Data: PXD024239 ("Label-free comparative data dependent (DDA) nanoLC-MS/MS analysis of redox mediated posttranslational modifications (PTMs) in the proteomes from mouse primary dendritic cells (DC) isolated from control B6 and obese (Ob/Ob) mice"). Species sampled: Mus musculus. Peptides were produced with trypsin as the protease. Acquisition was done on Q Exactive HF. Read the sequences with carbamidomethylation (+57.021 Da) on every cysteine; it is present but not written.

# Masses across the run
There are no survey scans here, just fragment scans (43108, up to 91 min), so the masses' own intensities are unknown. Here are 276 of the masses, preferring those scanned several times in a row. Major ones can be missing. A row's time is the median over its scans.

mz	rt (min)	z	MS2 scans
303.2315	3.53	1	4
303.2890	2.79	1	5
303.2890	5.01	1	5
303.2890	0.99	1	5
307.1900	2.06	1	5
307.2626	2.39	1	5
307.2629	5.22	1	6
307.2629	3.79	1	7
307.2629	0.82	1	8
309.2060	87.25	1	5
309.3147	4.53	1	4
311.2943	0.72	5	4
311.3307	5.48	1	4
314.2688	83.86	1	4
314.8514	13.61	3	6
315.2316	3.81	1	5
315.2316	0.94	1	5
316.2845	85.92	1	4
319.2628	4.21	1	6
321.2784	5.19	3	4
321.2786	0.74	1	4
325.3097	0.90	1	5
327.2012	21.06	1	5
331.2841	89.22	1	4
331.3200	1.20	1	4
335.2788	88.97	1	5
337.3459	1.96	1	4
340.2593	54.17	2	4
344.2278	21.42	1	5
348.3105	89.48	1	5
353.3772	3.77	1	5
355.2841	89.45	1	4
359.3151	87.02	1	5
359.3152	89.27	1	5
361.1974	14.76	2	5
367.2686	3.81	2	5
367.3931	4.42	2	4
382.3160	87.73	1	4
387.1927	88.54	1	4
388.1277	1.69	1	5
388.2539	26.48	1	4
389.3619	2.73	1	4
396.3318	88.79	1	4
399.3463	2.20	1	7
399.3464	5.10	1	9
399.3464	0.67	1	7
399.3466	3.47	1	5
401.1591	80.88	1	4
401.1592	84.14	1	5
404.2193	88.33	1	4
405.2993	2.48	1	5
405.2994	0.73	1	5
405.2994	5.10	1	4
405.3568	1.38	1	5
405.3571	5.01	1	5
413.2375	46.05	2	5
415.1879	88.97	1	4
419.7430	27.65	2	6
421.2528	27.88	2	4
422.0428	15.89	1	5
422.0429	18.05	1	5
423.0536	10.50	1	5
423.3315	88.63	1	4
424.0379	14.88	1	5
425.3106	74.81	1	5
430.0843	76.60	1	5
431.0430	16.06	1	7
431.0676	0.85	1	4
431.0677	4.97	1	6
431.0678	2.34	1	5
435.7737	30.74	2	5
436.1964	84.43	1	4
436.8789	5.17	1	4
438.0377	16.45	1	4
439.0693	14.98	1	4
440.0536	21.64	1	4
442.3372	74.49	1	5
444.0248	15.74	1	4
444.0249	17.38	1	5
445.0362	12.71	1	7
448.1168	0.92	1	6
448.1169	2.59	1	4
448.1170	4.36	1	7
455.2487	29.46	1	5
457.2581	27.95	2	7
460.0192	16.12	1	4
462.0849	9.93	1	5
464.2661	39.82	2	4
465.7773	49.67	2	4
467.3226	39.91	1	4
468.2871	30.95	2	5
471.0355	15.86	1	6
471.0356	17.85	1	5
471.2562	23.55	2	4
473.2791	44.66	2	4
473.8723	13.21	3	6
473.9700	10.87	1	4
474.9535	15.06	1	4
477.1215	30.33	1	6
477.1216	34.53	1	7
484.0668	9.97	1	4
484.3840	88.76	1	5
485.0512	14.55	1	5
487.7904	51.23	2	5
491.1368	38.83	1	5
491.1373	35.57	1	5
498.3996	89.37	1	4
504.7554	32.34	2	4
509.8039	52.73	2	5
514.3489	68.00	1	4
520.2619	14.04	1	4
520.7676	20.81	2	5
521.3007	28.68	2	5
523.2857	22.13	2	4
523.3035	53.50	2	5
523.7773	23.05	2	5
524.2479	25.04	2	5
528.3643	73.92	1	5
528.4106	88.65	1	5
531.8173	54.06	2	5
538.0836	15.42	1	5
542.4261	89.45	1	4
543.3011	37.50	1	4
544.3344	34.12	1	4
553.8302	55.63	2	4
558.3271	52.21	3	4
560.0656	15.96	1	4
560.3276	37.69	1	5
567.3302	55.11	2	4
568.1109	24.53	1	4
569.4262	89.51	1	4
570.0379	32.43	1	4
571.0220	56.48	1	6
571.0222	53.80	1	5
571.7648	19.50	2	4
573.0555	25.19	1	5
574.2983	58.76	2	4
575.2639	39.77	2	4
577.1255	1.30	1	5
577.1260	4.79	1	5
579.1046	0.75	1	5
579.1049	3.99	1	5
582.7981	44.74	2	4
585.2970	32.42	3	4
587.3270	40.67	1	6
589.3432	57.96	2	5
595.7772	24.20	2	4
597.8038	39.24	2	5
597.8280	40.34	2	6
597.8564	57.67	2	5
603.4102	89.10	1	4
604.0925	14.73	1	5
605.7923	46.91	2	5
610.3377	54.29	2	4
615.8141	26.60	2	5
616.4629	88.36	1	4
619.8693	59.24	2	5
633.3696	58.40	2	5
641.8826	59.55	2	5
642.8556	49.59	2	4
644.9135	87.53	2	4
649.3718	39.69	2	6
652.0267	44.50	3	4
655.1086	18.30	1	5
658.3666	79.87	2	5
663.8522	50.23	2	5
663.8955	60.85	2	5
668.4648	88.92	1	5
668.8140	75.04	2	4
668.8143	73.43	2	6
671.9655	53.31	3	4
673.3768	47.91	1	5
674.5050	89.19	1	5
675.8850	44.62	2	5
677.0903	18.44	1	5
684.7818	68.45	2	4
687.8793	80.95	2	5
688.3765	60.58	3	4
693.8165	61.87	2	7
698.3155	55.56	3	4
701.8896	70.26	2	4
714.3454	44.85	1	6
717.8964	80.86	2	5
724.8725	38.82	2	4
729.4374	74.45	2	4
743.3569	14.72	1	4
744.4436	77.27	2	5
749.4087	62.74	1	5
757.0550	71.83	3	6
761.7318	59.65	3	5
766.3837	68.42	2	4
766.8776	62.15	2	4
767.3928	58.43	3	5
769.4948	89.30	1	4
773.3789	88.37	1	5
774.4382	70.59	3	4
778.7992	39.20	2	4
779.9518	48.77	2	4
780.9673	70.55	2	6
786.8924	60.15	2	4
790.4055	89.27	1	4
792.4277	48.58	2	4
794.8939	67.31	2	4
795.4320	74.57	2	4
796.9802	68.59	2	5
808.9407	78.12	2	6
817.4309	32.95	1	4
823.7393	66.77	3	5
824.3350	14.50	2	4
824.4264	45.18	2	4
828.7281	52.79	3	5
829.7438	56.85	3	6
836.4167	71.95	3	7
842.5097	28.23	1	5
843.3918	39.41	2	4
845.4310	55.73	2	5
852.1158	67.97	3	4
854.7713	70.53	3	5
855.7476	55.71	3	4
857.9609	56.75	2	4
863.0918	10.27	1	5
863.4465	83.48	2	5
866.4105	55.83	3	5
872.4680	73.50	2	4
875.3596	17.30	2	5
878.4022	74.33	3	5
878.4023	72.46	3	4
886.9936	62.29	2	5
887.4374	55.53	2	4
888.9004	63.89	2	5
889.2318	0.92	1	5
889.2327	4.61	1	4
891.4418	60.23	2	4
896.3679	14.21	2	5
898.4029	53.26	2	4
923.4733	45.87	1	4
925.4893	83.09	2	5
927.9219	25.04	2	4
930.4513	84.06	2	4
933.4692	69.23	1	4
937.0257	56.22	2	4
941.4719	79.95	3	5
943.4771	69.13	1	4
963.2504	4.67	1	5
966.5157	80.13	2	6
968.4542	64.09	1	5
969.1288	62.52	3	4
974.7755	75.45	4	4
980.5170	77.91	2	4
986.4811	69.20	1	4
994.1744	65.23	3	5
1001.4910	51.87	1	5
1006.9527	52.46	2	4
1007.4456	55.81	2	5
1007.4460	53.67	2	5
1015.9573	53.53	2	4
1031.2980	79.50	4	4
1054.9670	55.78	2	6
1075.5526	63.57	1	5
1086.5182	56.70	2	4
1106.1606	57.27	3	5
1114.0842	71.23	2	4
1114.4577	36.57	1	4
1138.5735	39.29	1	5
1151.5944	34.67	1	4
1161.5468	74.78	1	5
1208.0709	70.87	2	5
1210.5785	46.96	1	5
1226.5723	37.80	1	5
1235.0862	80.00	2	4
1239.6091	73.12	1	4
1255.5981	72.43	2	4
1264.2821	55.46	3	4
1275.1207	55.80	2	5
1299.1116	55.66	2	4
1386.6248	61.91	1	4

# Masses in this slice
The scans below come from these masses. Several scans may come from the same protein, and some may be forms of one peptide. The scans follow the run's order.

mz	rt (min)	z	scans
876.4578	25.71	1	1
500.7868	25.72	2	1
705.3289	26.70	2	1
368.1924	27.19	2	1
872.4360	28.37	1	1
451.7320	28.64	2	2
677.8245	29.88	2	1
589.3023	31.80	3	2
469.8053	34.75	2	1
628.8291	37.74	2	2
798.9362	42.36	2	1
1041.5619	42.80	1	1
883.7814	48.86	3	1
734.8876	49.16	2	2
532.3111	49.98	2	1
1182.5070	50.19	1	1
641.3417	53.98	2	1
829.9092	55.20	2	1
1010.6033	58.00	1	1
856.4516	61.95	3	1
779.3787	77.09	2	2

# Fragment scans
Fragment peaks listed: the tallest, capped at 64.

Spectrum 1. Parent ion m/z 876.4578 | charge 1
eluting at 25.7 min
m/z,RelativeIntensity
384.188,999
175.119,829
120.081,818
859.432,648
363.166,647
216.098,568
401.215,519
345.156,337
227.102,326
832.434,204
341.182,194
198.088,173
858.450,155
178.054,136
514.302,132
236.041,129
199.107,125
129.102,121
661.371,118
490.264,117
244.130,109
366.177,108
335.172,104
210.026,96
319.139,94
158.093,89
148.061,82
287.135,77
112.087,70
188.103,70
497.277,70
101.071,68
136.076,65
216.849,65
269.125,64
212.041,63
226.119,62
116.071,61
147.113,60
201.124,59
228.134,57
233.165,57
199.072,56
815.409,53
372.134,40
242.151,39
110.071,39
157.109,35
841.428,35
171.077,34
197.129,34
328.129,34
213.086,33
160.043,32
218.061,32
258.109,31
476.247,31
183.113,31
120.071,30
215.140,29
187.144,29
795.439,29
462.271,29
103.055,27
ID: NTFIPER
Match confidence: 98%
Fragment ions: immonium R-NH3 (112.087), immonium F (120.081), y1-H2O (157.109), y1 (175.119), a2 (188.103), internal-PE-CO (199.107), b2 (216.098), internal-PE (227.102), a3 (335.172), b3 (363.166), y3 (401.215), b4 (476.247), y4-NH3 (497.277), y4 (514.302), y5 (661.371), parent-H2O (858.450), parent-NH3 (859.432)

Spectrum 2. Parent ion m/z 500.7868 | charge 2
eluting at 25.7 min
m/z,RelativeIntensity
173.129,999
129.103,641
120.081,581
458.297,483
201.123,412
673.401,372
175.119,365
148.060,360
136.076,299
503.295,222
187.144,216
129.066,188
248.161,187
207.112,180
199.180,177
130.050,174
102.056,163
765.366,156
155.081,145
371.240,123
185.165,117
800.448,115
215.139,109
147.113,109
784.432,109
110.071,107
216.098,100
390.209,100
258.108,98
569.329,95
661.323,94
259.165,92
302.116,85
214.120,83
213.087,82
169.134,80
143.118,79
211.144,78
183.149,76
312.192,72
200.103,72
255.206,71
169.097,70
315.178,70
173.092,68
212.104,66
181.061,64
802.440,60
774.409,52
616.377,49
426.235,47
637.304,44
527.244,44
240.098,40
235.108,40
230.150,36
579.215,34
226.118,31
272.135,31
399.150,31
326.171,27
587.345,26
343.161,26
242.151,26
ID: TVNVEPLTK
Match confidence: 98%
Fragment ions: immonium E (102.056), y1-H2O (129.103), y1 (147.113), a2 (173.129), b2 (201.123), y2-H2O (230.150), y2 (248.161), internal-PLT (312.192), internal-VEP (326.171), internal-NVE (343.161), y4 (458.297), y5-H2O (569.329), y5 (587.345), y7 (800.448)

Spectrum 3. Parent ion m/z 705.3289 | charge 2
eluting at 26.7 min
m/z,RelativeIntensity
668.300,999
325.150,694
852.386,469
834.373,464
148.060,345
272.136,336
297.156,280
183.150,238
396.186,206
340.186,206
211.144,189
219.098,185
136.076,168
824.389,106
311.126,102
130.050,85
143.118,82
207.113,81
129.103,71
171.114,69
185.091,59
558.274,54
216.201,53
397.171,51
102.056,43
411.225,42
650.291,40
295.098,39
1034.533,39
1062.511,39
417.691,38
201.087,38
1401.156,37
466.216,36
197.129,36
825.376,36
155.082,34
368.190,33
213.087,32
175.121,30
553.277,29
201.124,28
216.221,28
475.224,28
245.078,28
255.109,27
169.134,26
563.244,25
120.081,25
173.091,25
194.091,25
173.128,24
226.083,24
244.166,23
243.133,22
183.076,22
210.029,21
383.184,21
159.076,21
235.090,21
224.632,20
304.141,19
ID: RDPPSDPSPLEAE
Match confidence: 99%
Fragment ions: immonium E (102.056), y1-H2O (130.050), y1 (148.060), internal-PL-CO (183.150), internal-PS (185.091), y2-H2O (201.087), internal-PL (211.144), internal-DP (213.087), y2 (219.098), internal-LE (243.133), b2-NH3 (255.109), b2 (272.136), internal-PLE (340.186), b7++ (383.184), internal-DPPS (397.171), internal-PLEA (411.225), b8-H2O++ (417.691), b9-H2O++ (466.216), b9++ (475.224), b5 (553.277), y5 (558.274), b6-H2O (650.291), b6 (668.300), a8 (824.389), b8-H2O (834.373), b8 (852.386), a10 (1034.533), b10 (1062.511)

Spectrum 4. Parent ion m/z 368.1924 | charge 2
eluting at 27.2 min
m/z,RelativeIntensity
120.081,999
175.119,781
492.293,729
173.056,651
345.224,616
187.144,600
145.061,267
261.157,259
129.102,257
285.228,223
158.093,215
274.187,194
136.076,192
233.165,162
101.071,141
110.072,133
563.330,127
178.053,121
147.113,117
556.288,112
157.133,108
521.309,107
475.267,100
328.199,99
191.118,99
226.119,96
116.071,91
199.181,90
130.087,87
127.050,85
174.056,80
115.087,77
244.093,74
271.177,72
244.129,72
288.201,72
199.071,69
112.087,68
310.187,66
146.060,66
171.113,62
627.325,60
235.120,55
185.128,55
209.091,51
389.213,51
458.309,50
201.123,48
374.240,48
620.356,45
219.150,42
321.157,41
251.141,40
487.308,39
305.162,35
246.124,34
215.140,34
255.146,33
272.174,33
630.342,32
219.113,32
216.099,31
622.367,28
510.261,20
ID: DGAFGIR
Match confidence: 99%
Fragment ions: immonium R-NH3 (112.087), immonium F (120.081), a2 (145.061), y1-NH3 (158.093), internal-GI (171.113), b2 (173.056), y1 (175.119), internal-AF-CO (191.118), a3 (216.099), internal-AF (219.113), b3 (244.093), y2-NH3 (271.177), y2 (288.201), y3-NH3 (328.199), y3 (345.224), y4-NH3 (475.267), y4 (492.293), y5 (563.330), y6 (620.356)

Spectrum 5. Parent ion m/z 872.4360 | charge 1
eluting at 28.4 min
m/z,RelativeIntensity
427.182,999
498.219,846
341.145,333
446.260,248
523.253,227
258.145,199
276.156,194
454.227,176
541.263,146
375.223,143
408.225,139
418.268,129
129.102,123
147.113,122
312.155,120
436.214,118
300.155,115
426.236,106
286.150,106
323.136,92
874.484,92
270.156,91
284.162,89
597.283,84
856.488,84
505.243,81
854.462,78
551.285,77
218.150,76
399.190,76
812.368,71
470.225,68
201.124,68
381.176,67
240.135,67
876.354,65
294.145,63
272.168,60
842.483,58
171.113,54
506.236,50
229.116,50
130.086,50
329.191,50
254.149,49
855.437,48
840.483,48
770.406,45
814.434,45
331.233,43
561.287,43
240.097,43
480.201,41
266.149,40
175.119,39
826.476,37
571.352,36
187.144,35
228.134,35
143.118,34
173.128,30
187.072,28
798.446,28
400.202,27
ID: [-17.0265]-QSLDAVEK
Match confidence: 99%
Fragment ions: y1-H2O (129.102), internal-AV-CO (143.118), y1 (147.113), internal-AV (171.113), internal-SL-CO (173.128), internal-DA (187.072), internal-SL (201.124), internal-LD (229.116), y2-H2O (258.145), y2 (276.156), a3 (284.162), internal-LDA (300.155), b3 (312.155), y3 (375.223), b4 (427.182), y4 (446.260), a5 (470.225), b5 (498.219), y5 (561.287), b6 (597.283)

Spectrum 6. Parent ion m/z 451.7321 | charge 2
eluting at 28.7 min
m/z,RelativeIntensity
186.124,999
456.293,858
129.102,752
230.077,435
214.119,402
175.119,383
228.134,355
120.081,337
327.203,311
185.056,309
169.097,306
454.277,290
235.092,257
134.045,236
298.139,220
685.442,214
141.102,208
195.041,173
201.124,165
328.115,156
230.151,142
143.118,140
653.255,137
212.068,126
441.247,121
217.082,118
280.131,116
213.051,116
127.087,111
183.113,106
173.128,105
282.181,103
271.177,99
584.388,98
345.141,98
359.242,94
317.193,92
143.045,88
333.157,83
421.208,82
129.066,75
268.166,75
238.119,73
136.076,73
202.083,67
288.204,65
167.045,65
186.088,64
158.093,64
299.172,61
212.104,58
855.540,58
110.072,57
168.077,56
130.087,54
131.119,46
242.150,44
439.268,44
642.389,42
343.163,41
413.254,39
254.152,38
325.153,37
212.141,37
ID: NVINVQTD
Match confidence: 98%
Fragment ions: y1 (134.045), a2 (186.124), b2 (214.119), y2-H2O (217.082), y2 (235.092), b3 (327.203), y3-H2O (345.141), a4 (413.254), b4 (441.247)

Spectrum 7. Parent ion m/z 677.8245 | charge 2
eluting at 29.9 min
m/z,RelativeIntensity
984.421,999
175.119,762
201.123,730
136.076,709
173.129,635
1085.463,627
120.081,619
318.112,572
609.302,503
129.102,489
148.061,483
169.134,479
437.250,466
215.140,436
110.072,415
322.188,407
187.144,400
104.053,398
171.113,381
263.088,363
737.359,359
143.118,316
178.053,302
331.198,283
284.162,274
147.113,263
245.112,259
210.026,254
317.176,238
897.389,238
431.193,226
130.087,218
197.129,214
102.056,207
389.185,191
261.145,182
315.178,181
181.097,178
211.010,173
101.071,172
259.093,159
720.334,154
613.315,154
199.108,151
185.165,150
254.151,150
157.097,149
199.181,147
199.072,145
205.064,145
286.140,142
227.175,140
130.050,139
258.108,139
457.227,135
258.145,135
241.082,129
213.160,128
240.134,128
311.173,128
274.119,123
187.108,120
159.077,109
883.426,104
ID: VGLTSCQGDYVR
Match confidence: 99%
Fragment ions: immonium Q (101.071), a2 (129.102), immonium Y (136.076), b2 (157.097), y1 (175.119), y3 (437.250), y5 (609.302), y6-NH3 (720.334), y6 (737.359), y7 (897.389), y8 (984.421), y9 (1085.463)

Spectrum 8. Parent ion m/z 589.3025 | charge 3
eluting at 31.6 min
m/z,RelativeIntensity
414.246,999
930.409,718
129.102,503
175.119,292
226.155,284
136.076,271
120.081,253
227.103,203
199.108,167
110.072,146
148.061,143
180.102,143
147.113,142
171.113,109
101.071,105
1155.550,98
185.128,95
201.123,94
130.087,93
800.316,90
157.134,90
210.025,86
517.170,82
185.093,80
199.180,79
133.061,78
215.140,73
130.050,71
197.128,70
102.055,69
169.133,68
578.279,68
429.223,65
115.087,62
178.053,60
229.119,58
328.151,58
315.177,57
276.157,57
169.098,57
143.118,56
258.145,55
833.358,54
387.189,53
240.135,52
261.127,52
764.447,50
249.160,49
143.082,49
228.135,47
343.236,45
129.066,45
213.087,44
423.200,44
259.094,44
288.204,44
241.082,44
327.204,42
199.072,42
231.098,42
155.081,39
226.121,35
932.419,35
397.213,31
ID: LGIPETPKPSCGDPAAR
Match confidence: 90%
Fragment ions: immonium E (102.055), a2 (143.118), b2 (171.113), y1 (175.119), internal-PAA (240.135), internal-TPK (327.204), internal-PET (328.151), y4 (414.246), internal-PSCGD (517.170), y11++ (578.279), y8 (833.358), y9 (930.409), y11 (1155.550)

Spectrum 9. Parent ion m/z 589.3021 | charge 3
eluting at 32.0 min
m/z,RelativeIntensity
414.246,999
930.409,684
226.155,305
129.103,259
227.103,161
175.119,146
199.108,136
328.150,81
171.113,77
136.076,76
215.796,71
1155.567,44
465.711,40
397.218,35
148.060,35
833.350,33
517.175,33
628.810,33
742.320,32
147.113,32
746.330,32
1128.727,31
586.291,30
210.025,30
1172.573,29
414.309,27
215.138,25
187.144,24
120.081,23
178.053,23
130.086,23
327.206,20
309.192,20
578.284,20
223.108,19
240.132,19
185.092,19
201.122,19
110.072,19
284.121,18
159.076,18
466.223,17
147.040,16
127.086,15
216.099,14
Same precursor as scan 8 and at about the same time. Shared peaks include scan 8's b2, y1, y4, y8, y9, y11 and y11++.
ID: LGIPETPKPSCGDPAAR
Match confidence: 99%
Fragment ions: b2 (171.113), y1 (175.119), internal-PS (185.092), internal-TP (199.108), internal-PK (226.155), internal-PE (227.103), internal-PAA (240.132), internal-TPK-H2O (309.192), internal-TPK (327.206), internal-PET (328.150), y4-NH3 (397.218), y4 (414.246), y9++ (465.711), internal-PSCGD (517.175), y11++ (578.284), y6 (586.291), y12++ (628.810), y7 (746.330), y8 (833.350), y9 (930.409), y11 (1155.567)

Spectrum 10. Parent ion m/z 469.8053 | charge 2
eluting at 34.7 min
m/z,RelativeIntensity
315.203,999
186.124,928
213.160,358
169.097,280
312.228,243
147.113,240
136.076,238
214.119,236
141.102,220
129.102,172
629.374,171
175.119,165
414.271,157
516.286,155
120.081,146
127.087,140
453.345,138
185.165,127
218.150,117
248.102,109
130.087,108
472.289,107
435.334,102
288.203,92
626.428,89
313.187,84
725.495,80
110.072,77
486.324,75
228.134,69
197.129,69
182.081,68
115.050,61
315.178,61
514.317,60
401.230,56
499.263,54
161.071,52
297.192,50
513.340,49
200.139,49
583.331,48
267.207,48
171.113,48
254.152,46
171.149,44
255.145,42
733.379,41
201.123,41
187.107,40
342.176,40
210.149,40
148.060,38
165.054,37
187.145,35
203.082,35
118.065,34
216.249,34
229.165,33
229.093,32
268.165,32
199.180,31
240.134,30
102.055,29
ID: NVVLVVPAK
Match confidence: 99%
Fragment ions: y1-H2O (129.102), y1-NH3 (130.087), internal-PA-CO (141.102), y1 (147.113), internal-PA (169.097), internal-VL-CO (185.165), a2 (186.124), internal-VP (197.129), y2-H2O (200.139), y2-NH3 (201.123), internal-VL (213.160), b2 (214.119), y2 (218.150), internal-VPA (268.165), y3-H2O (297.192), internal-VVL (312.228), b3 (313.187), y3 (315.203), y4 (414.271), y5 (513.340), y6 (626.428), y7 (725.495)

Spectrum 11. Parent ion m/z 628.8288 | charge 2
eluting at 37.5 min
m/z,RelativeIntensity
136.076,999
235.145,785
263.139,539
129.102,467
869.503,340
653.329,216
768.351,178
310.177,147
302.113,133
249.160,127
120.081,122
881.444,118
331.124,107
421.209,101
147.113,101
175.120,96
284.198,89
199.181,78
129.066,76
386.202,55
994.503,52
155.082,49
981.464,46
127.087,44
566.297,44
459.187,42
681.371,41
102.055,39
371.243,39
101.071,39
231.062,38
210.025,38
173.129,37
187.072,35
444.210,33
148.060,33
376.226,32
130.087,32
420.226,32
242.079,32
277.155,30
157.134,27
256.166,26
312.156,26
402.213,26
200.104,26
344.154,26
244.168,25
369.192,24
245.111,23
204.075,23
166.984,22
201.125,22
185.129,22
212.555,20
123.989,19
ID: VYLIDSGAQYK
Match confidence: 99%
Fragment ions: immonium Q (101.071), internal-GA (129.066), y1-H2O (129.102), y1-NH3 (130.087), immonium Y (136.076), y1 (147.113), internal-AQ (200.104), a2 (235.145), internal-YL-CO (249.160), b2 (263.139), internal-YL (277.155), y2 (310.177), internal-DSGA (331.124), b3 (376.226), y3-H2O (420.226), y3-NH3 (421.209), y5 (566.297), y6 (653.329), y7 (768.351), y8 (881.444)

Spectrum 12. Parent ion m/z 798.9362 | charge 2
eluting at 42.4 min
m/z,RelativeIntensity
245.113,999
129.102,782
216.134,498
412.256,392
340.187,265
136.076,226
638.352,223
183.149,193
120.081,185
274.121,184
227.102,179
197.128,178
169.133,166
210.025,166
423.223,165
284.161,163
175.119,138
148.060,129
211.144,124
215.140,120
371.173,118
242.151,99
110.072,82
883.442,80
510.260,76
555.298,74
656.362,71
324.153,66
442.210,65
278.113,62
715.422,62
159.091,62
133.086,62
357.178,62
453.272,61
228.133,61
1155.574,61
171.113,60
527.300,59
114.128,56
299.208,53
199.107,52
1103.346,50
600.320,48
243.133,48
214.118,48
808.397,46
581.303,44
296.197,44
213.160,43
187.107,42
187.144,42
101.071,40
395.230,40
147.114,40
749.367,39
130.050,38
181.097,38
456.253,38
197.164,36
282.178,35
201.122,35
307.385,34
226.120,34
ID: KTLVSWPEPVSKPE
Match confidence: 60%
Fragment ions: y1-H2O (130.050), y1 (148.060), immonium W (159.091), y2-H2O (227.102), y2 (245.113), internal-PVS (284.161), internal-SWP (371.173), internal-PVSK (412.256), internal-PEPV (423.223), internal-PEPVS (510.260), y6-H2O (638.352), y6 (656.362), b6 (715.422), y10 (1155.574)

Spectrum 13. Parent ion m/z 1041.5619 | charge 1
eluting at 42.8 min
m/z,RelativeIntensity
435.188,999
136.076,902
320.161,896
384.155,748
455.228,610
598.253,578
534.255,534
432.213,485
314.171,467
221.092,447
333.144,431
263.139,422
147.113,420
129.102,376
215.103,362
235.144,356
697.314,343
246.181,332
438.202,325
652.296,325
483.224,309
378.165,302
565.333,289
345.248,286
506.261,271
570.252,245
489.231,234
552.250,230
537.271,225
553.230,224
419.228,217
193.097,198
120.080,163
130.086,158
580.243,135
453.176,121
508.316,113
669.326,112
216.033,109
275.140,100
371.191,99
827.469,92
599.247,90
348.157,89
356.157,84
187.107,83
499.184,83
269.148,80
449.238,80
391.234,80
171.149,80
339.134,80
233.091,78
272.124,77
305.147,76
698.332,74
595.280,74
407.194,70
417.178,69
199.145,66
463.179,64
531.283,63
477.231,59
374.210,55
ID: VDVYGYVVK
Match confidence: 99%
Fragment ions: y1-H2O (129.102), immonium Y (136.076), y1 (147.113), a2 (187.107), b2 (215.103), y2 (246.181), b3 (314.171), internal-VYG (320.161), y3 (345.248), internal-DVY (378.165), internal-YGY (384.155), internal-GYVV (419.228), internal-DVYG (435.188), a4 (449.238), b4 (477.231), internal-VYGY (483.224), a5 (506.261), y4 (508.316), b5 (534.255), y5 (565.333), a6 (669.326), b6 (697.314), y7 (827.469)

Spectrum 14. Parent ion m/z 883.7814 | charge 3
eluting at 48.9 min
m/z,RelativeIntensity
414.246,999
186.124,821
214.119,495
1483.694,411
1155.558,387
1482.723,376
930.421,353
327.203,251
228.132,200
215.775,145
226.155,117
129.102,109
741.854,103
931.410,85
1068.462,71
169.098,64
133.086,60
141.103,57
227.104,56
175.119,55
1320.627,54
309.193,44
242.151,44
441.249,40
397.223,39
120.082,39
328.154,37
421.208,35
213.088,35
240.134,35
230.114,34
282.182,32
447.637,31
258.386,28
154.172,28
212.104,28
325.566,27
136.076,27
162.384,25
Compared with scan 8, the neutral mass is about 883.44 Da heavier. Recurring here: that scan's y1, y4 and y11.
ID: NVINVQTDLGIPETPKPSCGDPAAR
Match confidence: 90%
Fragment ions: internal-PA-CO (141.103), internal-PA (169.098), y1 (175.119), a2 (186.124), internal-QT-H2O (212.104), internal-DP (213.088), b2 (214.119), internal-PK (226.155), internal-PE (227.104), internal-QT (230.114), internal-PAA (240.134), b3-H2O (309.193), b3 (327.203), y4-NH3 (397.223), y4 (414.246), b4 (441.249), y14++ (741.854), y11 (1155.558)

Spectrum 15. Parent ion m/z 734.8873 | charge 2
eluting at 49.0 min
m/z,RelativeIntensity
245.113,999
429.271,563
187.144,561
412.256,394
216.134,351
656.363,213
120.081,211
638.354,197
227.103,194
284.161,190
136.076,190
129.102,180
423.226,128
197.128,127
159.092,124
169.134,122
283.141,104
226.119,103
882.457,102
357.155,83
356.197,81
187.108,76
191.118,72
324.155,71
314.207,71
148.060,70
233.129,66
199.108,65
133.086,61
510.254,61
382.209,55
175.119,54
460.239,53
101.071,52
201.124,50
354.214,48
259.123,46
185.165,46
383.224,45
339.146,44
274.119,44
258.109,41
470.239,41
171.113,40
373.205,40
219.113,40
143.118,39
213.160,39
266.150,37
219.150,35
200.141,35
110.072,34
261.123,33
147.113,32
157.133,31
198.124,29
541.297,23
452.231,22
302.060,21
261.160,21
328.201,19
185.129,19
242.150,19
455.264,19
ID: TLVSWPEPVSKPE
Match confidence: 99%
Fragment ions: y1 (148.060), immonium W (159.092), a2 (187.144), b2-H2O (197.128), y2-H2O (227.103), y2 (245.113), internal-PVS-H2O (266.150), internal-PVS (284.161), b3 (314.207), internal-PEP (324.155), y3 (373.205), b4-H2O (383.224), internal-PVSK (412.256), internal-PEPV (423.226), y4 (460.239), internal-VSWP (470.239), internal-PEPVS (510.254), y5-H2O (541.297), y6-H2O (638.354), y6 (656.363), y8 (882.457)

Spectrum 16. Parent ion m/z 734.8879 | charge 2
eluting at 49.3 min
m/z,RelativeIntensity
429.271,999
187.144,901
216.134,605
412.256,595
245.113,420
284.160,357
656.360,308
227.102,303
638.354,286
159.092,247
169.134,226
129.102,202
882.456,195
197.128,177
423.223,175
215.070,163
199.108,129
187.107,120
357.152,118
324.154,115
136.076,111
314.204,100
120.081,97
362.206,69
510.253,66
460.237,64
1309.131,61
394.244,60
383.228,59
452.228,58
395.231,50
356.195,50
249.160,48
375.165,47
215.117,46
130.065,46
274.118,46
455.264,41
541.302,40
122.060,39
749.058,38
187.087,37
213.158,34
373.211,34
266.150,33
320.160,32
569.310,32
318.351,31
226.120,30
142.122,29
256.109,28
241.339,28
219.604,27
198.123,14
Same precursor as scan 15 and at about the same time. Shared peaks include that scan's b3, y2, y3, y4, y6 and y8.
ID: TLVSWPEPVSKPE
Match confidence: 99%
Fragment ions: immonium W (159.092), a2 (187.144), b2-H2O (197.128), y2-H2O (227.102), y2 (245.113), internal-PVS-H2O (266.150), internal-PVS (284.160), b3 (314.204), internal-PEP (324.154), y3 (373.211), b4-H2O (383.228), internal-PVSK (412.256), internal-PEPV (423.223), y4 (460.237), internal-PEPVS (510.253), y5-H2O (541.302), b5-H2O (569.310), y6-H2O (638.354), y6 (656.360), y8 (882.456)

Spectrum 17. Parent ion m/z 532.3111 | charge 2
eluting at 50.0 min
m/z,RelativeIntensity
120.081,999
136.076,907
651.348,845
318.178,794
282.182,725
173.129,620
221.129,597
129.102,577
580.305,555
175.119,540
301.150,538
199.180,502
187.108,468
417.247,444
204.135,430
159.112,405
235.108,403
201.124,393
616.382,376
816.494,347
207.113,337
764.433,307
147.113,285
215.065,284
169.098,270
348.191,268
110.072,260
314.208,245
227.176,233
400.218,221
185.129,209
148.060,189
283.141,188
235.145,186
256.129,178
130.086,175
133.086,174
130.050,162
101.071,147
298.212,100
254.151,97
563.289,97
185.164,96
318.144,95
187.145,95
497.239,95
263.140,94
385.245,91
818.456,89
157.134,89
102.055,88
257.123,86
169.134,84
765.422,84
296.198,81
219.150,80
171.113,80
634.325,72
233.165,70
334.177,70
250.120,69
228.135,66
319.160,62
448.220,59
ID: VSLLAYVNGK
Match confidence: 99%
Fragment ions: y1-H2O (129.102), y1-NH3 (130.086), immonium Y (136.076), y1 (147.113), internal-LA-CO (157.134), a2 (159.112), b2-H2O (169.098), internal-SL-CO (173.129), internal-LA (185.129), b2 (187.108), internal-LL-CO (199.180), internal-SL (201.124), y2 (204.135), internal-AY-CO (207.113), internal-LL (227.176), internal-AY (235.108), internal-YV-CO (235.145), internal-YV (263.140), b3-H2O (282.182), internal-SLL-H2O (296.198), internal-LLA (298.212), y3-NH3 (301.150), internal-SLL (314.208), y3 (318.178), internal-AYV (334.177), internal-LAY (348.191), internal-SLLA (385.245), y4-NH3 (400.218), y4 (417.247), internal-AYVN (448.220), y5-NH3 (563.289), y5 (580.305), y6-NH3 (634.325), y6 (651.348), y7 (764.433)

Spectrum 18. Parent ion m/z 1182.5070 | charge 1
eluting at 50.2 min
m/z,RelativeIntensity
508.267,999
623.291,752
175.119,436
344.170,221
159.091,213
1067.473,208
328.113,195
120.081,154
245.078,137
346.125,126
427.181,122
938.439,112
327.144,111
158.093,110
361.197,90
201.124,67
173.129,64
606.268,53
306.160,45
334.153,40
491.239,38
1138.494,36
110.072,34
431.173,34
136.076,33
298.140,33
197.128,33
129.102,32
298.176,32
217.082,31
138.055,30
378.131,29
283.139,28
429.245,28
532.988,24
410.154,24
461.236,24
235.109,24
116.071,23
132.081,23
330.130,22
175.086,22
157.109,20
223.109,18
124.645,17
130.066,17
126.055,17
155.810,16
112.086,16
ID: DETVDDFWR
Match confidence: 99%
Fragment ions: immonium R-NH3 (112.086), immonium F (120.081), y1-H2O (157.109), immonium W (159.091), internal-TV-CO (173.129), y1 (175.119), internal-TV (201.124), a2 (217.082), b2 (245.078), internal-FW-CO (306.160), internal-VDD (330.130), internal-FW (334.153), b3 (346.125), y2 (361.197), internal-DDF (378.131), b4-H2O (427.181), y3 (508.267), y4-NH3 (606.268), y4 (623.291), y7 (938.439), y8 (1067.473)

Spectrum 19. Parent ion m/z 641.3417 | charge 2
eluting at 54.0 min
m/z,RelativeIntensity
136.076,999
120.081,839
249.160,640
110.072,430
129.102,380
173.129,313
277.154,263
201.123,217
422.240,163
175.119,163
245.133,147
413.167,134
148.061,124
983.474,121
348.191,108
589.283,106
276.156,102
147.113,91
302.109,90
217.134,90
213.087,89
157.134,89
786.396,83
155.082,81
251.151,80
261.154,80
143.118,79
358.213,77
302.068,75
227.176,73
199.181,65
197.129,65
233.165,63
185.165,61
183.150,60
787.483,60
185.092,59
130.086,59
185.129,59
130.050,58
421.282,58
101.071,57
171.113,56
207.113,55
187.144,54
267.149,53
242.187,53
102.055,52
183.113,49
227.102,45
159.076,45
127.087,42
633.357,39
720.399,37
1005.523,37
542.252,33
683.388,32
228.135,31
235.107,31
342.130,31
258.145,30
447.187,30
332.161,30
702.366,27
ID: YLAVDSPFLKE
Match confidence: 60%
Fragment ions: immonium E (102.055), immonium F (120.081), y1-H2O (130.050), immonium Y (136.076), internal-AV-CO (143.118), y1 (148.061), internal-LA-CO (157.134), internal-AV (171.113), internal-SP (185.092), internal-LA (185.129), internal-LK (242.187), a2 (249.160), y2-H2O (258.145), y2 (276.156), b2 (277.154), internal-SPF (332.161), b3 (348.191), internal-PFL (358.213), internal-DSPF (447.187), y5 (633.357), y6 (720.399), y9 (1005.523)

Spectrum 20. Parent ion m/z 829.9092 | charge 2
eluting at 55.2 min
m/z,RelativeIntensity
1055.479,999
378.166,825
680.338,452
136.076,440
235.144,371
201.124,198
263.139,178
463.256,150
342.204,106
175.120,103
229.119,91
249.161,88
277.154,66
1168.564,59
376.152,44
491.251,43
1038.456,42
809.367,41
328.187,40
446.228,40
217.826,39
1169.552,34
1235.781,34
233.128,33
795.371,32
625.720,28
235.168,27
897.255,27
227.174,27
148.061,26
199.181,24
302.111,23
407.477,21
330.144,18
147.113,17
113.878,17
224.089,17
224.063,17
ID: YVDILPYDYNRVE
Match confidence: 99%
Fragment ions: immonium Y (136.076), y1 (148.061), internal-IL-CO (199.181), internal-IL (227.174), y2-H2O (229.119), a2 (235.144), b2 (263.139), internal-VDI (328.187), internal-DIL (342.204), internal-PYD (376.152), b3 (378.166), a4 (463.256), b4 (491.251), y5 (680.338), y6 (795.371), y8-NH3 (1038.456), y8 (1055.479), y9 (1168.564)

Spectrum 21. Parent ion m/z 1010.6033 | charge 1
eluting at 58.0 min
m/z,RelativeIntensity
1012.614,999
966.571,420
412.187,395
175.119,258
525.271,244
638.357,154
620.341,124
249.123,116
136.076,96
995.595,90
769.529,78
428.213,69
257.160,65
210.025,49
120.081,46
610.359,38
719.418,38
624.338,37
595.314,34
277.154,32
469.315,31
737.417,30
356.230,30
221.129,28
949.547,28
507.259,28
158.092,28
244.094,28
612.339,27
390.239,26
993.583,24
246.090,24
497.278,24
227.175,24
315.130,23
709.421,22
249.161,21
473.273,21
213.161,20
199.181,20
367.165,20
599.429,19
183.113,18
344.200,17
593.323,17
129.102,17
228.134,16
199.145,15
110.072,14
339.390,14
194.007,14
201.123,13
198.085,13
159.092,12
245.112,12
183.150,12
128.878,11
ID: TFYILVVR
Match confidence: 99%
Fragment ions: immonium F (120.081), immonium Y (136.076), y1 (175.119), a2 (221.129), b2 (249.123), internal-YIL (390.239), b3 (412.187), y4-NH3 (469.315), a4 (497.278), b4-H2O (507.259), b4 (525.271), y5 (599.429), a5 (610.359), b5-H2O (620.341), b5 (638.357), b6-H2O (719.418), b6 (737.417), parent-NH3 (993.583)

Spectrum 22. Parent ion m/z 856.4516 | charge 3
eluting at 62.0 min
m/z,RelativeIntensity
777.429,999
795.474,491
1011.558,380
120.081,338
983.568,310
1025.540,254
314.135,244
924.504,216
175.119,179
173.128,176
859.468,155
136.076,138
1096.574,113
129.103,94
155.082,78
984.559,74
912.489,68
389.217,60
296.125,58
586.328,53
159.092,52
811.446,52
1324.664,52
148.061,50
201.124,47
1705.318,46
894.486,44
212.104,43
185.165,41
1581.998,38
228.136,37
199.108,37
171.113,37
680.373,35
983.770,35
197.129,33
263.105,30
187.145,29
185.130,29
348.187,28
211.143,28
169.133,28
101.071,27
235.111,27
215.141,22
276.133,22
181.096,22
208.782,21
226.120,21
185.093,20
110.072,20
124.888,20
ID: TVTQRPGATVPTDFATFPSSAFLR
Match confidence: 90%
Fragment ions: immonium Q (101.071), immonium F (120.081), internal-PG (155.082), internal-VP-CO (169.133), internal-PT-CO (171.113), a2 (173.128), y1 (175.119), internal-PT-H2O (181.096), internal-PS (185.093), internal-VP (197.129), internal-PT (199.108), b2 (201.124), internal-PGA (226.120), internal-DF (263.105), internal-PTD-H2O (296.125), internal-PTD (314.135), y7++ (389.217), b5 (586.328), y6 (680.373), y7 (777.429), b8 (811.446), b9-H2O (894.486), b9 (912.489), y8 (924.504), a10 (983.568), b10 (1011.558), y9 (1025.540), y10 (1096.574)

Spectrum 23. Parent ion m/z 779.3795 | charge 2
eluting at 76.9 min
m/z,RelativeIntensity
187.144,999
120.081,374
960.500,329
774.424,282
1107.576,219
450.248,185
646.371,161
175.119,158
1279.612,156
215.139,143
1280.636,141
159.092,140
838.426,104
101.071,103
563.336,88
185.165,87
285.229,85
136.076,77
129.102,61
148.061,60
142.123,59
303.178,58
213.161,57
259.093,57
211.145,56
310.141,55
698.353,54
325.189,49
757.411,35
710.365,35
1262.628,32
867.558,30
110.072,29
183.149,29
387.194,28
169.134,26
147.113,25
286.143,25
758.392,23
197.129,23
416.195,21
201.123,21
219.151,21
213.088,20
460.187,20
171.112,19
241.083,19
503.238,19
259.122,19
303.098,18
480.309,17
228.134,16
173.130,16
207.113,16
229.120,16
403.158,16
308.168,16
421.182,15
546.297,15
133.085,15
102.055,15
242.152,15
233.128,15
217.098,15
ID: TIGDFWQM[+15.9949]IFQR
Match confidence: 99%
Fragment ions: immonium Q (101.071), immonium F (120.081), immonium W (159.092), internal-IG (171.112), y1 (175.119), a2 (187.144), b2-H2O (197.129), b2 (215.139), y2 (303.178), y3 (450.248), y4 (563.336), y5-CH4SO (646.371), y5 (710.365), y6-CH4SO (774.424), y6 (838.426), y8-CH4SO (1107.576)

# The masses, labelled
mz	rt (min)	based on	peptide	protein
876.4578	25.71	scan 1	NTFIPER	Ptprc
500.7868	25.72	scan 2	TVNVEPLTK	Dctn1
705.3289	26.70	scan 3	RDPPSDPSPLEAE	Ptprc
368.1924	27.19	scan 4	DGAFGIR	Xpnpep1
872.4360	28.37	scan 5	[-17.0265]-QSLDAVEK	Cpt1a
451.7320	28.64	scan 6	NVINVQTD	Ptprc
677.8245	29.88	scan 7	VGLTSCQGDYVR	Dhx16
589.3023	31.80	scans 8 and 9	LGIPETPKPSCGDPAAR	Ptprc
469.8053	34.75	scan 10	NVVLVVPAK	Xpnpep1
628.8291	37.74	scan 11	VYLIDSGAQYK	Xpnpep1
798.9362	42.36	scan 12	KTLVSWPEPVSKPE (uncertain)	Ptprc, if the peptide is right
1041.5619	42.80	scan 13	VDVYGYVVK	Ptprc
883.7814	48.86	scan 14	NVINVQTDLGIPETPKPSCGDPAAR	Ptprc
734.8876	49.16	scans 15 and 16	TLVSWPEPVSKPE	Ptprc
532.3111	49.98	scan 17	VSLLAYVNGK	Ptprc
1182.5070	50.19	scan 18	DETVDDFWR	Ptprc
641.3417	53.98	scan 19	YLAVDSPFLKE (uncertain)	Cpt1a, if the peptide is right
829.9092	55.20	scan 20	YVDILPYDYNRVE	Ptprc
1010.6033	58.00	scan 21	TFYILVVR	Ptprc
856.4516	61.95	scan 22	TVTQRPGATVPTDFATFPSSAFLR	Dctn1
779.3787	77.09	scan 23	TIGDFWQM[+15.9949]IFQR	Ptprc

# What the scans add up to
- Scans 1, 3, 6, 8, 9, 13, 14, 15, 16, 17, 18, 20, 21 and 23: 12 peptides of Receptor-type tyrosine-protein phosphatase C (Ptprc, P06800). These scans cover residues 332-338, 366-390, 392-404, 446-455, 505-512, 672-684, 719-727, 868-876, 924-936 and 1031-1042 of its 1293 residues. Scan 12 may belong here too.
- Scans 2 and 22: 2 peptides of Dynactin subunit 1 (Dctn1, E9Q586). These scans cover residues 677-685 and 1171-1194 of its 1239 residues.
- Scans 4, 10 and 11: 3 peptides of Xaa-Pro aminopeptidase 1 (Xpnpep1, Q6P1B1). These scans cover residues 411-421, 529-535 and 538-546 of its 623 residues.